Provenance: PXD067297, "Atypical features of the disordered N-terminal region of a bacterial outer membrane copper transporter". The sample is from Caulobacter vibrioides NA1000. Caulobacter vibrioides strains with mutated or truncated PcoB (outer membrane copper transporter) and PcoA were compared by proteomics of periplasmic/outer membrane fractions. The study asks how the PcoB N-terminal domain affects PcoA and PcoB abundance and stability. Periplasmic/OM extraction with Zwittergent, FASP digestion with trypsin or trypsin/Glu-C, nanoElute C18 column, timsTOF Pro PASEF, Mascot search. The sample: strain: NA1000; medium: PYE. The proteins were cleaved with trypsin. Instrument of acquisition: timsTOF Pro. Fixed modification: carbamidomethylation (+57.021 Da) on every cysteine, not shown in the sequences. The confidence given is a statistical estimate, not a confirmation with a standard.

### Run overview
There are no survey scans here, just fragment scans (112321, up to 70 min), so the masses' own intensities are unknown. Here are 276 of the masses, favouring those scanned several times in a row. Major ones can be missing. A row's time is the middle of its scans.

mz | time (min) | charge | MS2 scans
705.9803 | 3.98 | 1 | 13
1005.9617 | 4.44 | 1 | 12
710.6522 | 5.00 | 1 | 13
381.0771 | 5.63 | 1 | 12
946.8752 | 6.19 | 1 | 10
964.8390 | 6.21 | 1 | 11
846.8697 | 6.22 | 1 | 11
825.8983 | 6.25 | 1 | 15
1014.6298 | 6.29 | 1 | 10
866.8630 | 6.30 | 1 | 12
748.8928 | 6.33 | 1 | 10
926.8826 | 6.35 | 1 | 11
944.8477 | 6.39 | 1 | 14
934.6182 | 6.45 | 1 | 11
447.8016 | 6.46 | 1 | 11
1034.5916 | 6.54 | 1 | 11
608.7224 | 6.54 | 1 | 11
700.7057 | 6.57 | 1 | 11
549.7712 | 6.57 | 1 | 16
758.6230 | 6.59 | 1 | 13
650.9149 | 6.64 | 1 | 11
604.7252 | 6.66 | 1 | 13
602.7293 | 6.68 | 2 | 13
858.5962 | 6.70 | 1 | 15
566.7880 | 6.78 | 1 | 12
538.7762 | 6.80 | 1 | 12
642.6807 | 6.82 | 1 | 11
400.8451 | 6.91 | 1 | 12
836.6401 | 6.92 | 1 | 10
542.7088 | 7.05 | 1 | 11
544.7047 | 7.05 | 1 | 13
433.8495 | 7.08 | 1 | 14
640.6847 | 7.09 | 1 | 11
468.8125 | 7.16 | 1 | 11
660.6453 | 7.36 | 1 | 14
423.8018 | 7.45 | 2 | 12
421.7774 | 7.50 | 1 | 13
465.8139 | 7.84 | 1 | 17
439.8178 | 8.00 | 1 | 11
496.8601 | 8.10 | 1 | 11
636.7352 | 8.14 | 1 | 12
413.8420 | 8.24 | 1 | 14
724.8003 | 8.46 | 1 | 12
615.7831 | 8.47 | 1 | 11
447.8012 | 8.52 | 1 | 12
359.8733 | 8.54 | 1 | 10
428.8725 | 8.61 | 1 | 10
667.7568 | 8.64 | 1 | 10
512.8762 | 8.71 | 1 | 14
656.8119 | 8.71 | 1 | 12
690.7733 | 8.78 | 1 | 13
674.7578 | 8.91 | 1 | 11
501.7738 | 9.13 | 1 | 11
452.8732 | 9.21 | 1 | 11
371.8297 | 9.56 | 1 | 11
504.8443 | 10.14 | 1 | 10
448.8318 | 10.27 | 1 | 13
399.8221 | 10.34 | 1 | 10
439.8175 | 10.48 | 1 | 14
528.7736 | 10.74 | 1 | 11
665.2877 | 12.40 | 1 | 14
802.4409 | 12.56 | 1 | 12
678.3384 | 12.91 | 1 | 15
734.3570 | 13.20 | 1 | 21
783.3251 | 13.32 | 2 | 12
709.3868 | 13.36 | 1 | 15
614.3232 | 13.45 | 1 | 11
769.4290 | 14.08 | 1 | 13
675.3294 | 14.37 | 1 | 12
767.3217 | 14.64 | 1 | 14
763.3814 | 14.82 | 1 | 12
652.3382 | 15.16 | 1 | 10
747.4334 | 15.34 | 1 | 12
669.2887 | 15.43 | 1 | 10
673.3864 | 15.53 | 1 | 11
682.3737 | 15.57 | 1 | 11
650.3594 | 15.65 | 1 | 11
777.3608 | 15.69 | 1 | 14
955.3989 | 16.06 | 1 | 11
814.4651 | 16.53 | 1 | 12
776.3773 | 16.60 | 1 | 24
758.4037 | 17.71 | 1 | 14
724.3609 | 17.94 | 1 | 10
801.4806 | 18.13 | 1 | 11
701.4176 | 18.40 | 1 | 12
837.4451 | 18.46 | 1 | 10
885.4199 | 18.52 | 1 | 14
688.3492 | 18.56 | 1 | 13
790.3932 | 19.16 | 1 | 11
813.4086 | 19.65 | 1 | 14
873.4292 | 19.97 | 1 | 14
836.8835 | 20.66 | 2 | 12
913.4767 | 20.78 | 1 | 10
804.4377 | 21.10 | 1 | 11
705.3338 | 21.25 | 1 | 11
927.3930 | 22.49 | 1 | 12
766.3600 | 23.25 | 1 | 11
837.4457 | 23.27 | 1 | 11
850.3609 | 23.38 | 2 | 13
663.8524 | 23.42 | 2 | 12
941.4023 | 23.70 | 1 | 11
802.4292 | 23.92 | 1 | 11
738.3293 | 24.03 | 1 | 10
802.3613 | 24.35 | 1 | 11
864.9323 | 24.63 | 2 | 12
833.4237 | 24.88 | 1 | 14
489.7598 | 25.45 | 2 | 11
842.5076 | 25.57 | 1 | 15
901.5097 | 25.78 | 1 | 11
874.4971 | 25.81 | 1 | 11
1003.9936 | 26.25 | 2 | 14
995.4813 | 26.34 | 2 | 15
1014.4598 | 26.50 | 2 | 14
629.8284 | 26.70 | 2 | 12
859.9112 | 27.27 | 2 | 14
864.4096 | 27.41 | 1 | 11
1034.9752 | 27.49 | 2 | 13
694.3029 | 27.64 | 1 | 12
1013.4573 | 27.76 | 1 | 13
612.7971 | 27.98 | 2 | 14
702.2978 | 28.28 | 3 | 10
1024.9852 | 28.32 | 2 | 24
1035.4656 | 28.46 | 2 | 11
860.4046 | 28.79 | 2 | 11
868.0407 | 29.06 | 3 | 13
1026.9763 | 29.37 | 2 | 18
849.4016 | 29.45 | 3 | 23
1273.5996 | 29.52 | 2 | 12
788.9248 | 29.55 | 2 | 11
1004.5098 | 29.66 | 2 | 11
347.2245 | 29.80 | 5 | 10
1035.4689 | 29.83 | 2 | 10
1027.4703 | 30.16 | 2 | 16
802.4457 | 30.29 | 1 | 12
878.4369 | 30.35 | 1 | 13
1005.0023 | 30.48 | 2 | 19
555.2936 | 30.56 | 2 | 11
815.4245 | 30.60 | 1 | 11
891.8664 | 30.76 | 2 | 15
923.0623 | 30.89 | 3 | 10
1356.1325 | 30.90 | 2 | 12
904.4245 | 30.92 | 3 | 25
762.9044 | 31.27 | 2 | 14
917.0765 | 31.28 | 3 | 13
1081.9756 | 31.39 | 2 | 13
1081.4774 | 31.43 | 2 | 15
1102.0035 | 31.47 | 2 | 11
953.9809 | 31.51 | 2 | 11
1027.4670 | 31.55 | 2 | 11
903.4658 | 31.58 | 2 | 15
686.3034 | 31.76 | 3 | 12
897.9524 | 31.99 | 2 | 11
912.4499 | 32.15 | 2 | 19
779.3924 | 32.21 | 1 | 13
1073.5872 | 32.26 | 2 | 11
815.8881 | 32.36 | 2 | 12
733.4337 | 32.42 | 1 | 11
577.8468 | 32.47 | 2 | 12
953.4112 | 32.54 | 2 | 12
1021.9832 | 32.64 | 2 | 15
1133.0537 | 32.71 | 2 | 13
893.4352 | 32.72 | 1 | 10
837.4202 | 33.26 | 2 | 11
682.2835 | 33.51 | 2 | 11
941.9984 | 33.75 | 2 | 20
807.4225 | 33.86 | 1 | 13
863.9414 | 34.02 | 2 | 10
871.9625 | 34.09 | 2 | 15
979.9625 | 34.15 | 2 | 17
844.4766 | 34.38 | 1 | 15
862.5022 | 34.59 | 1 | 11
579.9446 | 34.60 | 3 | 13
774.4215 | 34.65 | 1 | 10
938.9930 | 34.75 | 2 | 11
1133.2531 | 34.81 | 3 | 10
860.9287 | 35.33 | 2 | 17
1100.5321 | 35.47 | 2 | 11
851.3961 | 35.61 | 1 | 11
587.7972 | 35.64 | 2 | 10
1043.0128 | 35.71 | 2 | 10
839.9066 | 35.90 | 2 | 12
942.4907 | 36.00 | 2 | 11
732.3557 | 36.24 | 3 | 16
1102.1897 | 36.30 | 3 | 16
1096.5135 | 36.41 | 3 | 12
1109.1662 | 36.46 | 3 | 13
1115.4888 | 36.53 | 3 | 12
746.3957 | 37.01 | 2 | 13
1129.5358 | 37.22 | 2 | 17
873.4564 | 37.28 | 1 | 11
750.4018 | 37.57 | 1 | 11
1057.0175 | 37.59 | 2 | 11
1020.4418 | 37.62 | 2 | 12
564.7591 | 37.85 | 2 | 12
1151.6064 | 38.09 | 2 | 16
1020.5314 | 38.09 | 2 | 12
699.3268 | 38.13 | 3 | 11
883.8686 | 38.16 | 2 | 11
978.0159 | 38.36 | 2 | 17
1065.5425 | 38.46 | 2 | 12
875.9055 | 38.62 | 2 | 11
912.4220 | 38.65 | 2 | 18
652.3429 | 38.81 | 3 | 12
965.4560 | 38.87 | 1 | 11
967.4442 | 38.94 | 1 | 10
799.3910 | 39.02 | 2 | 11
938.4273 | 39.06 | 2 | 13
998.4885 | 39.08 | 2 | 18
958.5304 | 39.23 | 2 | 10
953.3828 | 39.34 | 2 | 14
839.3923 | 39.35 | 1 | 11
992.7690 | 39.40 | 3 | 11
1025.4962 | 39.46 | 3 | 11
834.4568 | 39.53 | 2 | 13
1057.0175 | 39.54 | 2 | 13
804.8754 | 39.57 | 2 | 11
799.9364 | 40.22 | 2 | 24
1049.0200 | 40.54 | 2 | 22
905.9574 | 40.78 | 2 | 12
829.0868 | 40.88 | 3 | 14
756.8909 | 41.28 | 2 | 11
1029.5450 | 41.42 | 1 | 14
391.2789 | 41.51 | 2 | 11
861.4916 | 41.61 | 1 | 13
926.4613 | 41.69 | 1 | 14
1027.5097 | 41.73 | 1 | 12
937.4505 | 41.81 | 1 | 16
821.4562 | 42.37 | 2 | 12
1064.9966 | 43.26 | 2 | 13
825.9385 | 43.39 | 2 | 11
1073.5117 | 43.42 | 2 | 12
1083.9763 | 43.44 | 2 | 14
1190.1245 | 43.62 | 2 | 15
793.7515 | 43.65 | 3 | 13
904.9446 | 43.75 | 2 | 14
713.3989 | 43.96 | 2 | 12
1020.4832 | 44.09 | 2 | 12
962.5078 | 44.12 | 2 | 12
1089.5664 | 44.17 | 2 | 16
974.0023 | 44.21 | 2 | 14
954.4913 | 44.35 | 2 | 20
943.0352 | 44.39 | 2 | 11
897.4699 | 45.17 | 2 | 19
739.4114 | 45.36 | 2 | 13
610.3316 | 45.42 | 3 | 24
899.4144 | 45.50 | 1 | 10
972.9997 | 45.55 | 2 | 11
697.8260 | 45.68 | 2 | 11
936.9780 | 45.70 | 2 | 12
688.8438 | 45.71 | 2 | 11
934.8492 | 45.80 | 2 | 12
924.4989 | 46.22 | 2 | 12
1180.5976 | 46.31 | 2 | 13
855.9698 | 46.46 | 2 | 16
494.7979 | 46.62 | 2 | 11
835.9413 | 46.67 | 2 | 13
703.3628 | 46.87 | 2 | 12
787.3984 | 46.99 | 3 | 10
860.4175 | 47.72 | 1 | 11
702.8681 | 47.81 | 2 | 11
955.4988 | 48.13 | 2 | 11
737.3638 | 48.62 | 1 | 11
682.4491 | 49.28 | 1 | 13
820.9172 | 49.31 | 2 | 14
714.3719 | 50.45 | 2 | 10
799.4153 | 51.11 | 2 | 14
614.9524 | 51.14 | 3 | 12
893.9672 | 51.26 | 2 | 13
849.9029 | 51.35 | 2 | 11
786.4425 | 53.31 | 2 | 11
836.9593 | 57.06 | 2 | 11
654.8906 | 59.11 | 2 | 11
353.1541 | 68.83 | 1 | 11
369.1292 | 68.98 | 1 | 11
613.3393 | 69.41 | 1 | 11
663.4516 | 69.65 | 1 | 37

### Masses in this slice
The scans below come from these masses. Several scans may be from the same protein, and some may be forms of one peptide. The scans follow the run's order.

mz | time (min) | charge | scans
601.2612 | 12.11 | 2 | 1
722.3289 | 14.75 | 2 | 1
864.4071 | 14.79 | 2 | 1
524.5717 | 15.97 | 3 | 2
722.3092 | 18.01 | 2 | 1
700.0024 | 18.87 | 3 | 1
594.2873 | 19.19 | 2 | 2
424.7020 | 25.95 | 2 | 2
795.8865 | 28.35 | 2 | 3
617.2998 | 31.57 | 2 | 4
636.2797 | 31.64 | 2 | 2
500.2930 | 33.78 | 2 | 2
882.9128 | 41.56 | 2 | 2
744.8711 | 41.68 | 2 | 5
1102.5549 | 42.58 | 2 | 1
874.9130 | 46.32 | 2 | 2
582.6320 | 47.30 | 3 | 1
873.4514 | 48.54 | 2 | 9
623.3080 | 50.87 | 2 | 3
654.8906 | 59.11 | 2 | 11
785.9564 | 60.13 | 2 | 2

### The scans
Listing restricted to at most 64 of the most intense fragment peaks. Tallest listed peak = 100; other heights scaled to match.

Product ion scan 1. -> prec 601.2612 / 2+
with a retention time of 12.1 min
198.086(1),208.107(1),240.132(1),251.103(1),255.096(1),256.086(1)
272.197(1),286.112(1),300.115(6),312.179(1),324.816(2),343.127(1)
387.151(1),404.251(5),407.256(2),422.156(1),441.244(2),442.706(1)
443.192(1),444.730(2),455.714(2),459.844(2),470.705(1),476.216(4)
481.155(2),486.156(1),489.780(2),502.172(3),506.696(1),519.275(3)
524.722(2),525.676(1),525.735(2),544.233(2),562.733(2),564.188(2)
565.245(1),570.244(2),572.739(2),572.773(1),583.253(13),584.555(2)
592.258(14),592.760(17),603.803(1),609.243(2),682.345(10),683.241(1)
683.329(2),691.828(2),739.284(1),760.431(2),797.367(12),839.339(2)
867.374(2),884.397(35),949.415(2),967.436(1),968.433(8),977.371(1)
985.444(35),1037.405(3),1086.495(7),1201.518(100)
Proposed peptide: DTTSDYDKEK [very strong]
Identified fragments:
- b_3-H2O, 300.115
- b_4-H2O, 387.151
- y_3, 404.251
- y_7^2+, 442.706
- int(SDYD), 481.155
- b_5-H2O, 502.172
- y_4, 519.275
- parent-H2O^2+, 592.258
- parent-NH3^2+, 592.760
- y_5, 682.345
- b_6, 683.241
- y_6, 797.367
- y_7-NH3, 867.374
- y_7, 884.397
- y_8-H2O, 967.436
- y_8-NH3, 968.433
- y_8, 985.444
- b_9-H2O, 1037.405
- y_9, 1086.495
- parent, 1201.518

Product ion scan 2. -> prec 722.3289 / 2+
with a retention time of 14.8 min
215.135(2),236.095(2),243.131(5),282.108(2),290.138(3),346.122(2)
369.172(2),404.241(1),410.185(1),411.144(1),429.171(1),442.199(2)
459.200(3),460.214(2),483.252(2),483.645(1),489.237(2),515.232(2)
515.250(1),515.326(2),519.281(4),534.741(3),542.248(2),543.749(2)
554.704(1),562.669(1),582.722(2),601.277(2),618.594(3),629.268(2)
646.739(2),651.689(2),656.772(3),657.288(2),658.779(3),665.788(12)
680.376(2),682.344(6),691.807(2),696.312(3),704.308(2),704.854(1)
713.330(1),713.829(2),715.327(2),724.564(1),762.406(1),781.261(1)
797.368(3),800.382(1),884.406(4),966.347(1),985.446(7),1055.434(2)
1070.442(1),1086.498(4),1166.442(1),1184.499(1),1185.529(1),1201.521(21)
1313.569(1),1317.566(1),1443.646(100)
Compared with scan 1, the neutral mass is about 242.14 Da heavier. The peaks in common include scan 1's y_4, y_5, y_6, y_7, y_8 and y_9.
Proposed peptide: IEDTTSDYDKEK [very strong]
Identified fragments:
- b_2, 243.131
- int(EDT), 346.122
- b_4, 459.200
- y_4, 519.281
- y_9-H2O^2+, 534.741
- b_5-H2O, 542.248
- y_9^2+, 543.749
- b_6-H2O, 629.268
- y_11-H2O^2+, 656.772
- y_11^2+, 665.788
- y_5, 682.344
- parent-H2O^2+, 713.330
- parent-NH3^2+, 713.829
- y_6, 797.368
- y_7, 884.406
- y_8, 985.446
- y_9, 1086.498
- y_10-NH3, 1184.499
- y_10, 1201.521
- parent, 1443.646

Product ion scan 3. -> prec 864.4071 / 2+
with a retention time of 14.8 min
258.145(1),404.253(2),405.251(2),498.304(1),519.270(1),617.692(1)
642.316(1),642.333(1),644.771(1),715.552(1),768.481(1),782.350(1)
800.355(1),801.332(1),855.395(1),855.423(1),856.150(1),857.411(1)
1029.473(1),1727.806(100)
Proposed peptide: RQIEDTTSDYDKEK [weak]
Identified fragments:
- y_2-H2O, 258.145
- y_3, 404.253
- y_4, 519.270
- b_5, 642.316
- b_13-H2O^2+, 782.350
- parent-H2O^2+, 855.395
- parent, 1727.806

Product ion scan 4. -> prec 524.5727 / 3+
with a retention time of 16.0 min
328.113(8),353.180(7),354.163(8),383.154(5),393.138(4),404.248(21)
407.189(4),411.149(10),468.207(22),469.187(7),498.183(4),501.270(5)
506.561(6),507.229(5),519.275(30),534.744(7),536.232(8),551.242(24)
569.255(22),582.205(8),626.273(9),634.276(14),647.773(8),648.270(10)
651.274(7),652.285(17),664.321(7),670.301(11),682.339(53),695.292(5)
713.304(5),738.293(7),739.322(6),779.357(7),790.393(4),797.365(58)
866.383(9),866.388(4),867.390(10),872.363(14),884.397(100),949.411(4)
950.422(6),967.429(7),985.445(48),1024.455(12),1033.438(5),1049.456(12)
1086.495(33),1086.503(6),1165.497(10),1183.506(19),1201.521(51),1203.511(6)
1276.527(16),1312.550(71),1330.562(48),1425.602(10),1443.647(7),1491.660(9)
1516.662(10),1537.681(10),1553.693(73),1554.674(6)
Compared with scan 2, this peptide measures about 128.05 Da heavier. Shared peaks include scan 2's y_4, y_5, y_6, y_7, y_8, y_9 and y_10.
Proposed peptide: QIEDTTSDYDKEK [very strong]
Identified fragments:
- b_3-H2O, 353.180
- b_3-NH3, 354.163
- y_3, 404.248
- int(YDK), 407.189
- b_4-H2O, 468.207
- y_4-H2O, 501.270
- y_4, 519.275
- y_9-H2O^2+, 534.744
- int(YDKE), 536.232
- b_5-H2O, 569.255
- b_6-H2O, 670.301
- y_5, 682.339
- b_12^2+, 713.304
- y_6-H2O, 779.357
- y_6, 797.365
- y_7-H2O, 866.388
- b_8-H2O, 872.363
- y_7, 884.397
- y_8-H2O, 967.429
- y_8, 985.445
- y_9, 1086.495
- y_10-H2O, 1183.506
- y_10, 1201.521
- y_11-H2O, 1312.550
- y_11, 1330.562
- b_12, 1425.602
- y_12, 1443.647

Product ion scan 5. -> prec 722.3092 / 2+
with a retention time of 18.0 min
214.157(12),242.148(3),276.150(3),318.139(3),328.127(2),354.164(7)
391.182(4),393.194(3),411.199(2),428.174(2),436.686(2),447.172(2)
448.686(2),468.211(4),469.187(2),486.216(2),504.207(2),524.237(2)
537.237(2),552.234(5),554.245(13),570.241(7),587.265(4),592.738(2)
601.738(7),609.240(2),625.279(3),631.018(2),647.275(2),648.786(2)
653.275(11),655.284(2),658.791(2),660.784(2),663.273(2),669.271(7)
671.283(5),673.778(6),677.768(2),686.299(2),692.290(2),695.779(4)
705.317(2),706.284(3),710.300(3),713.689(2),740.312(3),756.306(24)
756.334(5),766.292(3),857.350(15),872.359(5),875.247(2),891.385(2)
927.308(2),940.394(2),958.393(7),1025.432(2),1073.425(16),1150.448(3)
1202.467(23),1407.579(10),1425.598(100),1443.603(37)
Against scan 4, this peptide measures about 128.09 Da lighter. Moved by the same mass: scan 4's y_3 to 276.150 (y_2 here), y_4 to 391.182 (y_3 here), y_5 to 554.245 (y_4 here), y_6 to 669.271 (y_5 here), y_7 to 756.306 (y_6 here).
Proposed peptide: QIEDTTSDYDKE [very strong]
Identified fragments:
- a_2, 214.157
- b_2, 242.148
- y_2, 276.150
- b_3-NH3, 354.164
- y_3, 391.182
- int(EDTT), 447.172
- b_4-H2O, 468.211
- b_4-NH3, 469.187
- b_4, 486.216
- y_4, 554.245
- b_5-NH3, 570.241
- b_5, 587.265
- y_10-H2O^2+, 592.738
- y_10^2+, 601.738
- b_11^2+, 648.786
- y_5, 669.271
- b_6-NH3, 671.283
- y_6, 756.306
- y_7, 857.350
- b_8-H2O, 872.359
- y_8-H2O, 940.394
- y_8, 958.393
- y_9, 1073.425
- b_10-H2O, 1150.448
- y_10, 1202.467
- parent, 1443.603

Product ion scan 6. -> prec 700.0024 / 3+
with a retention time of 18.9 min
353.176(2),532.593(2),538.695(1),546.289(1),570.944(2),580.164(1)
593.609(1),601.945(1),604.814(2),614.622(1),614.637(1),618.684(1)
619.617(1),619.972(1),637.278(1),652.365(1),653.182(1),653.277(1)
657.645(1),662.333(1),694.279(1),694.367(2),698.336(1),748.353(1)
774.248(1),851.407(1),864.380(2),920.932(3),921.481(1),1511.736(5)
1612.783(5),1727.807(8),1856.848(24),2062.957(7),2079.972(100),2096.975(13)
Relative to scan 4, this peptide measures about 526.29 Da heavier. Shifted by that mass: that scan's y_8 to 1511.736 (y_12 here), y_9 to 1612.783 (y_13 here), y_10 to 1727.807 (y_14 here), y_11 to 1856.848 (y_15 here).
Proposed peptide: QIEDTTSDYDKEKLQER [strong]
Identified fragments:
- y_9^2+, 604.814
- y_15^3+, 619.617
- y_10^2+, 662.333
- y_12, 1511.736
- y_13, 1612.783
- y_14, 1727.807
- y_15, 1856.848

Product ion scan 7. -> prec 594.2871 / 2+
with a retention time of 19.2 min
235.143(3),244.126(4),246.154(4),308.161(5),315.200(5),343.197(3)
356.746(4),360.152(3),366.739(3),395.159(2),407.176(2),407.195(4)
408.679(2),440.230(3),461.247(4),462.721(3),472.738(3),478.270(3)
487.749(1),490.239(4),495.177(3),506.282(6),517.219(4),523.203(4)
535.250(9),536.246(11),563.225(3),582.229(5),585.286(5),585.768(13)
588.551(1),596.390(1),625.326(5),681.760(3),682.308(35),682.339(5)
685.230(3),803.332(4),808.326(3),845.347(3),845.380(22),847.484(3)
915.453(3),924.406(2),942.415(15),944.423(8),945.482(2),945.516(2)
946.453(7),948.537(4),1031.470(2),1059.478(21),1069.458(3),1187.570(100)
Proposed peptide: KDVYFSSDAR [very strong]
Identified fragments:
- b_2, 244.126
- y_2, 246.154
- a_3, 315.200
- b_3, 343.197
- y_5, 535.250
- parent-H2O^2+, 585.286
- parent-NH3^2+, 585.768
- y_6, 682.308
- y_7, 845.380
- b_8-H2O, 924.406
- b_8, 942.415
- y_9, 1059.478
- parent, 1187.570

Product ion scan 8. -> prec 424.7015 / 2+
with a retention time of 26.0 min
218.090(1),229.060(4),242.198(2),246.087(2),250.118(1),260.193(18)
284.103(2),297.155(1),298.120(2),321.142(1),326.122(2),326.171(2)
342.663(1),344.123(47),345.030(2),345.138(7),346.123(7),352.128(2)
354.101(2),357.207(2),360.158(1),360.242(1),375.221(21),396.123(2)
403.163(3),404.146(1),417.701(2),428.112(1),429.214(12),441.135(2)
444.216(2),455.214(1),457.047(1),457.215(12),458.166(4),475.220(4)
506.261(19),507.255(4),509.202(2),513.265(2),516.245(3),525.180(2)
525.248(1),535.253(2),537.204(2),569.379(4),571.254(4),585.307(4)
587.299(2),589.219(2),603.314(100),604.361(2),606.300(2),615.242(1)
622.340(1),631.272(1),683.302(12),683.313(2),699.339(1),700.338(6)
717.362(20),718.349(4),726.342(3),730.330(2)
Proposed peptide: MNPMDLK [very strong]
Identified fragments:
- b_2-NH3, 229.060
- b_2, 246.087
- y_2, 260.193
- b_3-NH3, 326.122
- int(PMD), 344.123
- y_3-H2O, 357.207
- int(MDL), 360.158
- y_3, 375.221
- int(NPMD), 458.166
- y_4, 506.261
- y_5-H2O, 585.307
- b_5, 589.219
- y_5, 603.314
- y_6-H2O, 699.339
- y_6-NH3, 700.338
- y_6, 717.362

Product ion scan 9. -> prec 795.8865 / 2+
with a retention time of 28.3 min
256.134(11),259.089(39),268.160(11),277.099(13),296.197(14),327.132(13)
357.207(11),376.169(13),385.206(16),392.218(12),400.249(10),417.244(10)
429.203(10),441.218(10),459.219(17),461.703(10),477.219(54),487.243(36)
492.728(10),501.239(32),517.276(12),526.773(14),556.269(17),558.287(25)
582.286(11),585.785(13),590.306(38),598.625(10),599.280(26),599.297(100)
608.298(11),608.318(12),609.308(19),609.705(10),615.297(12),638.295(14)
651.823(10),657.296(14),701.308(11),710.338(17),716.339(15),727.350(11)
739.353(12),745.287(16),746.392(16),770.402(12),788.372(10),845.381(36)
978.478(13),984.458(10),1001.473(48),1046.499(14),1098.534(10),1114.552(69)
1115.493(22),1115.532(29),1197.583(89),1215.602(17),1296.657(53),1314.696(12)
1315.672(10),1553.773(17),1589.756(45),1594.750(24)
Proposed peptide: AMDKVGNEGVITVEE [very strong]
Identified fragments:
- y_2-H2O, 259.089
- y_2, 277.099
- y_3, 376.169
- y_4, 477.219
- b_10-NH3^2+, 492.728
- b_10^2+, 501.239
- y_5, 590.306
- b_12-H2O^2+, 599.297
- b_12^2+, 608.298
- b_7, 716.339
- y_7, 746.392
- b_8, 845.381
- b_10, 1001.473
- y_10, 1046.499
- b_11, 1114.552
- b_12-H2O, 1197.583
- b_12, 1215.602
- b_13-H2O, 1296.657

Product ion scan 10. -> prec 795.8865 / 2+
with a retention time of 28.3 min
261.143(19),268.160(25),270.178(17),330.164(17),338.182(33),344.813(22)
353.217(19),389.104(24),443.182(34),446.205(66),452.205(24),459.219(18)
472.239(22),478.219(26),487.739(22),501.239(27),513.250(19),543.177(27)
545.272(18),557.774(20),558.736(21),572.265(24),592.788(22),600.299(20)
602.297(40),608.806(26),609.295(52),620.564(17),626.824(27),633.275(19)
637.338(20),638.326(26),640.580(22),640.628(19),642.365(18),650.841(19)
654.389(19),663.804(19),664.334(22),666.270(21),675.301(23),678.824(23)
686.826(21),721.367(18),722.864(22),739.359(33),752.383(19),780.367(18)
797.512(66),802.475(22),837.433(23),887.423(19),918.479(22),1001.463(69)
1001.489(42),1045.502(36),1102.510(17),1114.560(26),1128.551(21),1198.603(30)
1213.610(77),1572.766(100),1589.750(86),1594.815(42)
The same precursor as scan 9 and at about the same time. The peaks in common include scan 9's b_10, b_10^2+ and b_11.
Proposed peptide: AMDKVGNEGVITVEE [weak]
Identified fragments:
- b_4, 446.205
- b_10^2+, 501.239
- b_5, 545.272
- b_11^2+, 557.774
- b_6, 602.297
- y_12^2+, 637.338
- b_10, 1001.463
- b_11, 1114.560
- y_11-NH3, 1128.551

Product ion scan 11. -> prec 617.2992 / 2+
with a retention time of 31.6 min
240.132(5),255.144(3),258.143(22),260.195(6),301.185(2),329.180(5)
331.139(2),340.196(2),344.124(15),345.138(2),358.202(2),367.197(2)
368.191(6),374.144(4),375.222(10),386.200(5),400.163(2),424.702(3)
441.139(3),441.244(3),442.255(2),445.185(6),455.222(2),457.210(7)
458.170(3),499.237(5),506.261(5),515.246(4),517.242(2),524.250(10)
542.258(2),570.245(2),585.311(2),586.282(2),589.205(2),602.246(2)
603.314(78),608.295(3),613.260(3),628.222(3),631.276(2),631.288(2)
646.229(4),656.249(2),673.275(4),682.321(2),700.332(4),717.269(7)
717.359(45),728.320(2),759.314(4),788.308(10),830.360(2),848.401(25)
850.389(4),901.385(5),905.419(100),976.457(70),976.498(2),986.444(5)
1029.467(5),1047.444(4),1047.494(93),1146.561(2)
Against scan 8, the neutral mass is about 385.20 Da heavier. Shared peaks include that scan's y_2, y_3, y_4, y_5 and y_6. Shifted by that mass: scan 8's b_2 to 631.288 (b_7 here).
Proposed peptide: SVAAGMNPMDLK [very strong]
Identified fragments:
- b_3-H2O, 240.132
- b_3, 258.143
- y_2, 260.195
- a_4, 301.185
- b_4, 329.180
- int(AAGM), 331.139
- int(PMD), 344.124
- b_5-H2O, 368.191
- y_3, 375.222
- b_5, 386.200
- int(GMNP), 400.163
- y_7^2+, 424.702
- int(PMDL), 457.210
- int(NPMD), 458.170
- b_6-H2O, 499.237
- y_4, 506.261
- y_10-H2O^2+, 515.246
- b_6, 517.242
- y_10^2+, 524.250
- y_5-H2O, 585.311
- y_5-NH3, 586.282
- y_5, 603.314
- parent-H2O^2+, 608.295
- b_7, 631.288
- y_6-NH3, 700.332
- y_6, 717.359
- y_7, 848.401
- y_8, 905.419
- y_9, 976.457
- y_10, 1047.494
- y_11, 1146.561

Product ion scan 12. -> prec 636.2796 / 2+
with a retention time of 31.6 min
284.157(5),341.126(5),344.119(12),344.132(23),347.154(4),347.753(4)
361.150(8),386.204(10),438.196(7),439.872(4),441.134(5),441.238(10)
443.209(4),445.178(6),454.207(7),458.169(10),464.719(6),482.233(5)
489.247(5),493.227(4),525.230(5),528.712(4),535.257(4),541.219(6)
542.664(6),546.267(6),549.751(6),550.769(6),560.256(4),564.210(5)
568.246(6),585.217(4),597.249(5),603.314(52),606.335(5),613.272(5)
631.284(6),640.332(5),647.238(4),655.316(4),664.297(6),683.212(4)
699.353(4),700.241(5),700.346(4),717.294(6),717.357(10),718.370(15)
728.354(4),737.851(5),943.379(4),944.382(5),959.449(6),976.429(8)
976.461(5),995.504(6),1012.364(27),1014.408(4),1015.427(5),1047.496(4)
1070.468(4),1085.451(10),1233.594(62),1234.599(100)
Proposed peptide: SVAAGMNPMDLK plus a potassium ion in place of a proton (+37.956 Da), site not determined [weak]
Identified fragments:
- b_5, 386.204
- b_7-H2O, 613.272
- b_7, 631.284
- y_8, 943.379
- b_10, 1012.364
- y_9, 1014.408
- y_10, 1085.451

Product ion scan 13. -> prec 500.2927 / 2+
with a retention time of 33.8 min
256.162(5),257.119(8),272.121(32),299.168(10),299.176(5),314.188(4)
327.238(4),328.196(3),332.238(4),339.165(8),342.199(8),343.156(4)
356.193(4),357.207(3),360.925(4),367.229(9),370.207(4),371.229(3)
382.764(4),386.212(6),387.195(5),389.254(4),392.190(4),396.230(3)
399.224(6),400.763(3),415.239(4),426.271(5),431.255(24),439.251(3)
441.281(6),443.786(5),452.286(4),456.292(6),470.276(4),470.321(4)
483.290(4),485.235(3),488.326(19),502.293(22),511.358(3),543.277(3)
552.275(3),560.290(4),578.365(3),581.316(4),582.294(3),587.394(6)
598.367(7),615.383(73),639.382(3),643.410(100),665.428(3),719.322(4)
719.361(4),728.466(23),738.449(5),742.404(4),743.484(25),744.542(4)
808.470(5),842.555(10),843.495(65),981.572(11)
Proposed peptide: GVN[Deamidated]ILANAVK [very strong]
Identified fragments:
- b_3, 272.121
- int(LAN), 299.168
- int(N[Deamidated]IL), 342.199
- int(ANAV), 356.193
- int(LANA), 370.207
- y_4, 431.255
- y_5, 502.293
- y_6-NH3, 598.367
- y_6, 615.383
- y_7, 728.466
- y_8, 843.495

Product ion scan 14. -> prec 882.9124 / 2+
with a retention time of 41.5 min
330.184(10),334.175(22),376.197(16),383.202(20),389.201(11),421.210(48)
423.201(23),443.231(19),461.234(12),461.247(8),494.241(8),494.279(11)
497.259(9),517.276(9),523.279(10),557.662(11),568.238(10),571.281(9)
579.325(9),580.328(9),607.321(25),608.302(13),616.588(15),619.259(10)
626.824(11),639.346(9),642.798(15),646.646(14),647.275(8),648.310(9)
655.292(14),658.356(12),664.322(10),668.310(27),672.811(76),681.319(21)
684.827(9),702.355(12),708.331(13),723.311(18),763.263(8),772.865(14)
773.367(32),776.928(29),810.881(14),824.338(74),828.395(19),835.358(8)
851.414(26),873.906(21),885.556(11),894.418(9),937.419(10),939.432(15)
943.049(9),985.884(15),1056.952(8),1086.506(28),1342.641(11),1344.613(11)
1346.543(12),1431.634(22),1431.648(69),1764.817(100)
Proposed peptide: GYLSPYFITNADKM[Oxidation]E [very strong]
Identified fragments:
- b_3, 334.175
- b_4, 421.210
- y_11^2+, 672.811
- b_6, 681.319
- y_6, 723.311
- y_13^2+, 772.865
- y_7, 824.338
- b_7, 828.395
- parent-H2O^2+, 873.906
- y_8, 937.419
- b_12, 1342.641
- y_11, 1344.613
- y_12, 1431.648
- parent, 1764.817

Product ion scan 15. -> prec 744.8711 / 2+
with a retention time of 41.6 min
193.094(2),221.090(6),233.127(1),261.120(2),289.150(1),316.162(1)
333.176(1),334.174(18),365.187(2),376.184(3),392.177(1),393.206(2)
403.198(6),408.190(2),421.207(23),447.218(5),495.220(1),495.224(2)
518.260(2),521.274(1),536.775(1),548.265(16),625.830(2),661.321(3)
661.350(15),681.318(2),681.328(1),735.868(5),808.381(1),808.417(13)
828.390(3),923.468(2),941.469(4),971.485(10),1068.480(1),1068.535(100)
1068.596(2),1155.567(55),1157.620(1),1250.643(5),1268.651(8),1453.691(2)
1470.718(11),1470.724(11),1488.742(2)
Compared with scan 14, the neutral mass is about 276.08 Da lighter. The peaks in common include that scan's b_3, b_4, b_6 and b_7. Moved by the same mass: scan 14's y_6 to 447.218 (y_4 here), y_7 to 548.265 (y_5 here), y_8 to 661.350 (y_6 here), y_11 to 1068.535 (y_9 here), y_12 to 1155.567 (y_10 here).
Proposed peptide: GYLSPYFITNADK [very strong]
Identified fragments:
- a_2, 193.094
- b_2, 221.090
- b_3-H2O, 316.162
- y_3, 333.176
- b_3, 334.174
- b_4-H2O, 403.198
- int(PYF), 408.190
- b_4, 421.207
- y_4, 447.218
- int(SPYF), 495.224
- b_5, 518.260
- int(PYFI), 521.274
- y_5, 548.265
- y_11-H2O^2+, 625.830
- y_6, 661.350
- b_6, 681.328
- parent-H2O^2+, 735.868
- y_7, 808.417
- b_7, 828.390
- b_8-H2O, 923.468
- b_8, 941.469
- y_8, 971.485
- y_9, 1068.535
- y_10, 1155.567
- y_11-H2O, 1250.643
- y_11, 1268.651
- parent, 1488.742

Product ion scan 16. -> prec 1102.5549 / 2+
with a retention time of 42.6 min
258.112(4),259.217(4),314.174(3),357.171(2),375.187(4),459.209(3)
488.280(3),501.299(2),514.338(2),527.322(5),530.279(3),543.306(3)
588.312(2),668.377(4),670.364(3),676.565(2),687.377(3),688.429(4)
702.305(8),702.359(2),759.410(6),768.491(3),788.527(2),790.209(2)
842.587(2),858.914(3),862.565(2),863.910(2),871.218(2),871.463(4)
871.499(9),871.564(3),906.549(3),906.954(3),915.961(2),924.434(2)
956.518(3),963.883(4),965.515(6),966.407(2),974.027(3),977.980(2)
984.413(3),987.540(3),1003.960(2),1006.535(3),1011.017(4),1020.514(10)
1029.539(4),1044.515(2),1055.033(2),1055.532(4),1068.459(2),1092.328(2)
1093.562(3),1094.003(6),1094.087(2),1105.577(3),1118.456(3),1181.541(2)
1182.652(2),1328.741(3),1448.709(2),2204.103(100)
Proposed peptide: TNDKAGDGTTTATVLAQAIVQE [weak]
Identified fragments:
- y_2-H2O, 258.112
- y_3-H2O, 357.171
- y_3, 375.187
- y_4, 488.280
- y_6, 687.377
- b_7, 702.305
- b_18^2+, 858.914
- y_8, 871.499
- b_19-NH3^2+, 906.954
- b_21-NH3^2+, 1020.514
- parent-H2O^2+, 1093.562

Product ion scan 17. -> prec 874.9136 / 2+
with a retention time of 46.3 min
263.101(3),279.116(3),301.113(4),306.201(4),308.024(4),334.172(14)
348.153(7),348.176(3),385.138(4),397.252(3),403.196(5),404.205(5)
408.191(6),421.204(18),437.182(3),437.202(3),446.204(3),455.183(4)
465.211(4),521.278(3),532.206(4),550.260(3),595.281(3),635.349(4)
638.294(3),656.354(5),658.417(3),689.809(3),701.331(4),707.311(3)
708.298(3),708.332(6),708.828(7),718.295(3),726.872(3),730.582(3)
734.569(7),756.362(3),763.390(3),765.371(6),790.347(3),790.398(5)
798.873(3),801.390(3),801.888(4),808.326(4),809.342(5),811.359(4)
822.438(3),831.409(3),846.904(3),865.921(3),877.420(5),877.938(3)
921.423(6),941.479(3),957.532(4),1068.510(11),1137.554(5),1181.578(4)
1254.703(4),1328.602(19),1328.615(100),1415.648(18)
Relative to scan 14, this peptide measures about 16.00 Da lighter. Recurring here: scan 14's b_3 and b_4. Shifted by that mass: that scan's y_6 to 707.311, y_8 to 921.423, y_11 to 1328.615, y_12 to 1415.648.
Proposed peptide: GYLSPYFITNADKME [very strong]
Identified fragments:
- int(NAD), 301.113
- b_3, 334.172
- int(SPY), 348.153
- b_4-H2O, 403.196
- int(PYF), 408.191
- b_4, 421.204
- int(ADKM), 446.204
- int(PYFI), 521.278
- y_6, 707.311
- y_12^2+, 708.332
- y_12^2+ iso1, 708.828
- b_13-H2O^2+, 726.872
- y_13-NH3^2+, 756.362
- y_7-H2O, 790.347
- b_14^2+, 801.390
- b_14^2+ iso1, 801.888
- parent-H2O^2+, 865.921
- y_8, 921.423
- b_8, 941.479
- y_9, 1068.510
- y_11, 1328.615
- y_12, 1415.648

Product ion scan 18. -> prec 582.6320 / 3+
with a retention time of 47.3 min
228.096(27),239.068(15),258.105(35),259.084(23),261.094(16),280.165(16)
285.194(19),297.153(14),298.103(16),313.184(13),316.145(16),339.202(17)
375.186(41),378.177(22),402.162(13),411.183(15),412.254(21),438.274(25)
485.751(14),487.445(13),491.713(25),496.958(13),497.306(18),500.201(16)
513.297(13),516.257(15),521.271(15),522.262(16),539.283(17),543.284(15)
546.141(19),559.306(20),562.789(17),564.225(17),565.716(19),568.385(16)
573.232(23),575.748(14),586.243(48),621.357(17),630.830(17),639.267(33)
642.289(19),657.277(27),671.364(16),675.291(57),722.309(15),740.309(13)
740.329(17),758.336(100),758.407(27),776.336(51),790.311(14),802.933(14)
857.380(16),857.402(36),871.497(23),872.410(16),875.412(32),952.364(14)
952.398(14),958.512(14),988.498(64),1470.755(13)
Proposed peptide: AGDGTTTATVLAQAIVQE [strong]
Identified fragments:
- y_2-H2O, 258.105
- int(LAQ), 313.184
- y_3, 375.186
- b_5, 402.162
- int(VLAQ), 412.254
- y_5, 559.306
- b_7-H2O, 586.243
- b_8-H2O, 657.277
- b_8, 675.291
- b_9-H2O, 758.336
- y_7, 758.407
- b_9, 776.336
- b_10-H2O, 857.402
- y_8, 871.497
- b_10, 875.412
- b_11, 988.498
- b_16, 1470.755

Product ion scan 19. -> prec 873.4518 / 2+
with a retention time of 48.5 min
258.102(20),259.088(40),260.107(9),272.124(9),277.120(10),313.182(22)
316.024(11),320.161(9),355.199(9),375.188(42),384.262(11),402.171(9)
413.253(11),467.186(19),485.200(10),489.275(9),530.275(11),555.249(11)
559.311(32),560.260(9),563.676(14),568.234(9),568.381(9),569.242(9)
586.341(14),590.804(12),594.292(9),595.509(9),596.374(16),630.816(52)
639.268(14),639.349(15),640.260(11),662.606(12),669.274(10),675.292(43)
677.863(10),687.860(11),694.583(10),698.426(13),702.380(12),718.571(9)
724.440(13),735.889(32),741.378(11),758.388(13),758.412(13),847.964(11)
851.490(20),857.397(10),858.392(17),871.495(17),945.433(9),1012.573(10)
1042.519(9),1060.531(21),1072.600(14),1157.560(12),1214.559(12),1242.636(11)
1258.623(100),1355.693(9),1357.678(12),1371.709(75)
The same neutral mass as scan 18, in a different charge state. Shared peaks include that scan's b_8, y_3, y_5, y_7 and y_8.
Proposed peptide: AGDGTTTATVLAQAIVQE [strong]
Identified fragments:
- y_2-NH3, 259.088
- y_3, 375.188
- b_6-H2O, 485.200
- y_5, 559.311
- b_8, 675.292
- y_7-NH3, 741.378
- y_7, 758.412
- b_10-H2O, 857.397
- y_8, 871.495
- b_14, 1258.623
- b_15, 1371.709

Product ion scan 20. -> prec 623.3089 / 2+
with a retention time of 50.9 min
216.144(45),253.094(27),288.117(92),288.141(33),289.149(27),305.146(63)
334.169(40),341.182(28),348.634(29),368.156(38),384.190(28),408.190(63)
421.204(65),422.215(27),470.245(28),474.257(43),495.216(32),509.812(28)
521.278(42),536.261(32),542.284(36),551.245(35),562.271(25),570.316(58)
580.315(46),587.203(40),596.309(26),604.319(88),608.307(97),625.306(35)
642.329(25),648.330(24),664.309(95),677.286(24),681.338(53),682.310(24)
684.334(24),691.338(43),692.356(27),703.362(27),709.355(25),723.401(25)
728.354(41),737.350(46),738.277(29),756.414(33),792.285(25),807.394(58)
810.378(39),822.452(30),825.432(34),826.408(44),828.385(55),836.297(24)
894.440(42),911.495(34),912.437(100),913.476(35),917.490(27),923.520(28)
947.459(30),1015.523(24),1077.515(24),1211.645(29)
Compared with scan 15, this peptide measures about 243.12 Da lighter. Recurring here: that scan's b_3, b_4 and b_7. Shifted by that mass: that scan's y_5 to 305.146 (y_3 here), y_8 to 728.354 (y_6 here), y_10 to 912.437 (y_8 here).
Proposed peptide: GYLSPYFITNA [very strong]
Identified fragments:
- y_3-NH3, 288.117
- y_3, 305.146
- b_3, 334.169
- int(PYF), 408.190
- b_4, 421.204
- int(SPYF), 495.216
- y_6, 728.354
- y_7-H2O, 807.394
- b_7-H2O, 810.378
- b_7, 828.385
- y_8, 912.437

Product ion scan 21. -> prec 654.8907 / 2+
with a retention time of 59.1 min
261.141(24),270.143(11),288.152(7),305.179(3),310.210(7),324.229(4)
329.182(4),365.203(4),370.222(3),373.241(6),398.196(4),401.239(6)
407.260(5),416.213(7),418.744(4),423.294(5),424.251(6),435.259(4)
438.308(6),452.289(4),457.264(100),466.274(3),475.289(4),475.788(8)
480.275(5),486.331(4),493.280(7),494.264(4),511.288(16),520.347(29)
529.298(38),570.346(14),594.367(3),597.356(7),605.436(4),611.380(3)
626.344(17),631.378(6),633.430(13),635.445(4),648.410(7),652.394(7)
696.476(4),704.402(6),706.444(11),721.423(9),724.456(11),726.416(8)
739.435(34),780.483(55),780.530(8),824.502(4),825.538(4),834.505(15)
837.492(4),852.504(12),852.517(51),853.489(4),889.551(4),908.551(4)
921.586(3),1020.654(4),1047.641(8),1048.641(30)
Proposed peptide: LSSLQPLLPVLE [very strong]
Identified fragments:
- y_2, 261.141
- b_3-H2O, 270.143
- b_3, 288.152
- int(LPV), 310.210
- int(PLL), 324.229
- int(SLQ), 329.182
- a_4, 373.241
- b_4, 401.239
- int(SSLQ), 416.213
- int(LLPV), 423.294
- int(LQPL), 452.289
- y_4, 457.264
- b_5-H2O, 511.288
- int(PLLPV), 520.347
- b_5, 529.298
- y_5, 570.346
- b_6, 626.344
- int(PLLPVL), 633.430
- b_7-H2O, 721.423
- b_7, 739.435
- y_7, 780.483
- b_8-H2O, 834.505
- b_8, 852.517
- y_8, 908.551
- b_10, 1048.641

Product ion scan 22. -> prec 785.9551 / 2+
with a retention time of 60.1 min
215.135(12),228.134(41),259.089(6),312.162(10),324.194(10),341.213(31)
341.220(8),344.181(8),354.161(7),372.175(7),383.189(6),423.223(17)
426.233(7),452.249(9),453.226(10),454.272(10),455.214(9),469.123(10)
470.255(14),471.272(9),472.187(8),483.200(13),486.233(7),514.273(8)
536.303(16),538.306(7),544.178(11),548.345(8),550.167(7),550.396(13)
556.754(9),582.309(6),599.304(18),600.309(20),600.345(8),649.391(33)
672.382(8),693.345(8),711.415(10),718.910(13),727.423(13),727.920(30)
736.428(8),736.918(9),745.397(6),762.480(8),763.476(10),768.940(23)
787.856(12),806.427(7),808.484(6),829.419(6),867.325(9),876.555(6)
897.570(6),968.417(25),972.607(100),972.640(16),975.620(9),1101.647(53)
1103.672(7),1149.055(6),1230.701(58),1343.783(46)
Proposed peptide: VQLEEPLILLFEK [very strong]
Identified fragments:
- b_2, 228.134
- b_3-NH3, 324.194
- b_3, 341.220
- int(LEE), 372.175
- y_3, 423.223
- b_4-H2O, 452.249
- b_4-NH3, 453.226
- b_4, 470.255
- y_4, 536.303
- int(PLILL), 550.396
- b_5, 599.304
- y_5, 649.391
- y_11^2+, 672.382
- y_12-H2O^2+, 727.423
- y_12-NH3^2+, 727.920
- y_12^2+, 736.428
- y_6, 762.480
- y_8, 972.607
- y_9, 1101.647
- y_10, 1230.701
- y_11, 1343.783

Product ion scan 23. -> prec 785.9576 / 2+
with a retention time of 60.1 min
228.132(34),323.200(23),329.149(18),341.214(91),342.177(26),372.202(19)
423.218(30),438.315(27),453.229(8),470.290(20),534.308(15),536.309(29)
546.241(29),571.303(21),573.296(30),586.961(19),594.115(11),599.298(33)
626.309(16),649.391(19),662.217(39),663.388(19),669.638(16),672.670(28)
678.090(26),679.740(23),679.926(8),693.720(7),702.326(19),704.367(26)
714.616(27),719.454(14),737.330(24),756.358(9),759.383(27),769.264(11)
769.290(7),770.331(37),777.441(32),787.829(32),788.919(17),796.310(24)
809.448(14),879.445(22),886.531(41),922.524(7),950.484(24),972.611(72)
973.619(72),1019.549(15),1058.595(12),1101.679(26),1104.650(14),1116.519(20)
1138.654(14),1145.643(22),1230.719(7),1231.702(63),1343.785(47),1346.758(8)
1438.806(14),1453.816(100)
The same precursor as scan 22 and at about the same time. Recurring here: scan 22's b_3, b_5, y_3, y_4, y_5, y_8, y_10 and y_11.
Proposed peptide: VQLEEPLILLFEK [very strong]
Identified fragments:
- b_2, 228.132
- b_3, 341.214
- y_3, 423.218
- b_4-NH3, 453.229
- y_4, 536.309
- b_5, 599.298
- y_5, 649.391
- y_11-H2O^2+, 663.388
- parent-NH3^2+, 777.441
- b_7, 809.448
- b_8, 922.524
- y_8, 972.611
- y_8 iso1, 973.619
- y_10, 1230.719
- y_11, 1343.785
- y_12-H2O, 1453.816

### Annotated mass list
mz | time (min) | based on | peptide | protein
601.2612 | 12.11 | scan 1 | DTTSDYDKEK | groEL
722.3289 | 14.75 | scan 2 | IEDTTSDYDKEK | groEL
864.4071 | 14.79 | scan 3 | RQIEDTTSDYDKEK (uncertain) | groEL, if the peptide is right
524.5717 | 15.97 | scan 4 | QIEDTTSDYDKEK | groEL
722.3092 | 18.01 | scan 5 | QIEDTTSDYDKE | groEL
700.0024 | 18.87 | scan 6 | QIEDTTSDYDKEKLQER | groEL
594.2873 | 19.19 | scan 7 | KDVYFSSDAR | groEL
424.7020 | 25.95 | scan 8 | MNPMDLK | groEL
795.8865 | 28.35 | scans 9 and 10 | AMDKVGNEGVITVEE | groEL
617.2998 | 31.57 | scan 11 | SVAAGMNPMDLK | groEL
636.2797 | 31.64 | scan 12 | SVAAGMNPMDLK + a potassium ion in place of a proton (+37.956 Da) (site open) (only a guess) | groEL, if the peptide is right
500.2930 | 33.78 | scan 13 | GVN[Deamidated]ILANAVK | groEL
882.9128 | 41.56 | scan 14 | GYLSPYFITNADKM[Oxidation]E | groEL
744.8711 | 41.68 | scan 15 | GYLSPYFITNADK | groEL
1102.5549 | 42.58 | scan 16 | TNDKAGDGTTTATVLAQAIVQE (uncertain) | groEL, if the peptide is right
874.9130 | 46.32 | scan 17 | GYLSPYFITNADKME | groEL
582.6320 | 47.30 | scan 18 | AGDGTTTATVLAQAIVQE | groEL
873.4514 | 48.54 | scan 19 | AGDGTTTATVLAQAIVQE | groEL
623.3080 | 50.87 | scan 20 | GYLSPYFITNA | groEL
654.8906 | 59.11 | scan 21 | LSSLQPLLPVLE | groEL
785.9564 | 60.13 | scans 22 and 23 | VQLEEPLILLFEK | groEL

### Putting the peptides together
- Scans 1, 2, 4, 5, 6, 7, 8, 9, 11, 13, 14, 15, 17, 18, 19, 20, 21, 22 and 23: 16 peptides of Chaperonin GroEL (groEL, B8H163). These scans cover residues 4-13, 19-28, 85-102, 106-117, 165-179, 198-225, 227-238 and 352-368 of its 547 residues. Scans 3, 10, 12 and 16 may belong here too.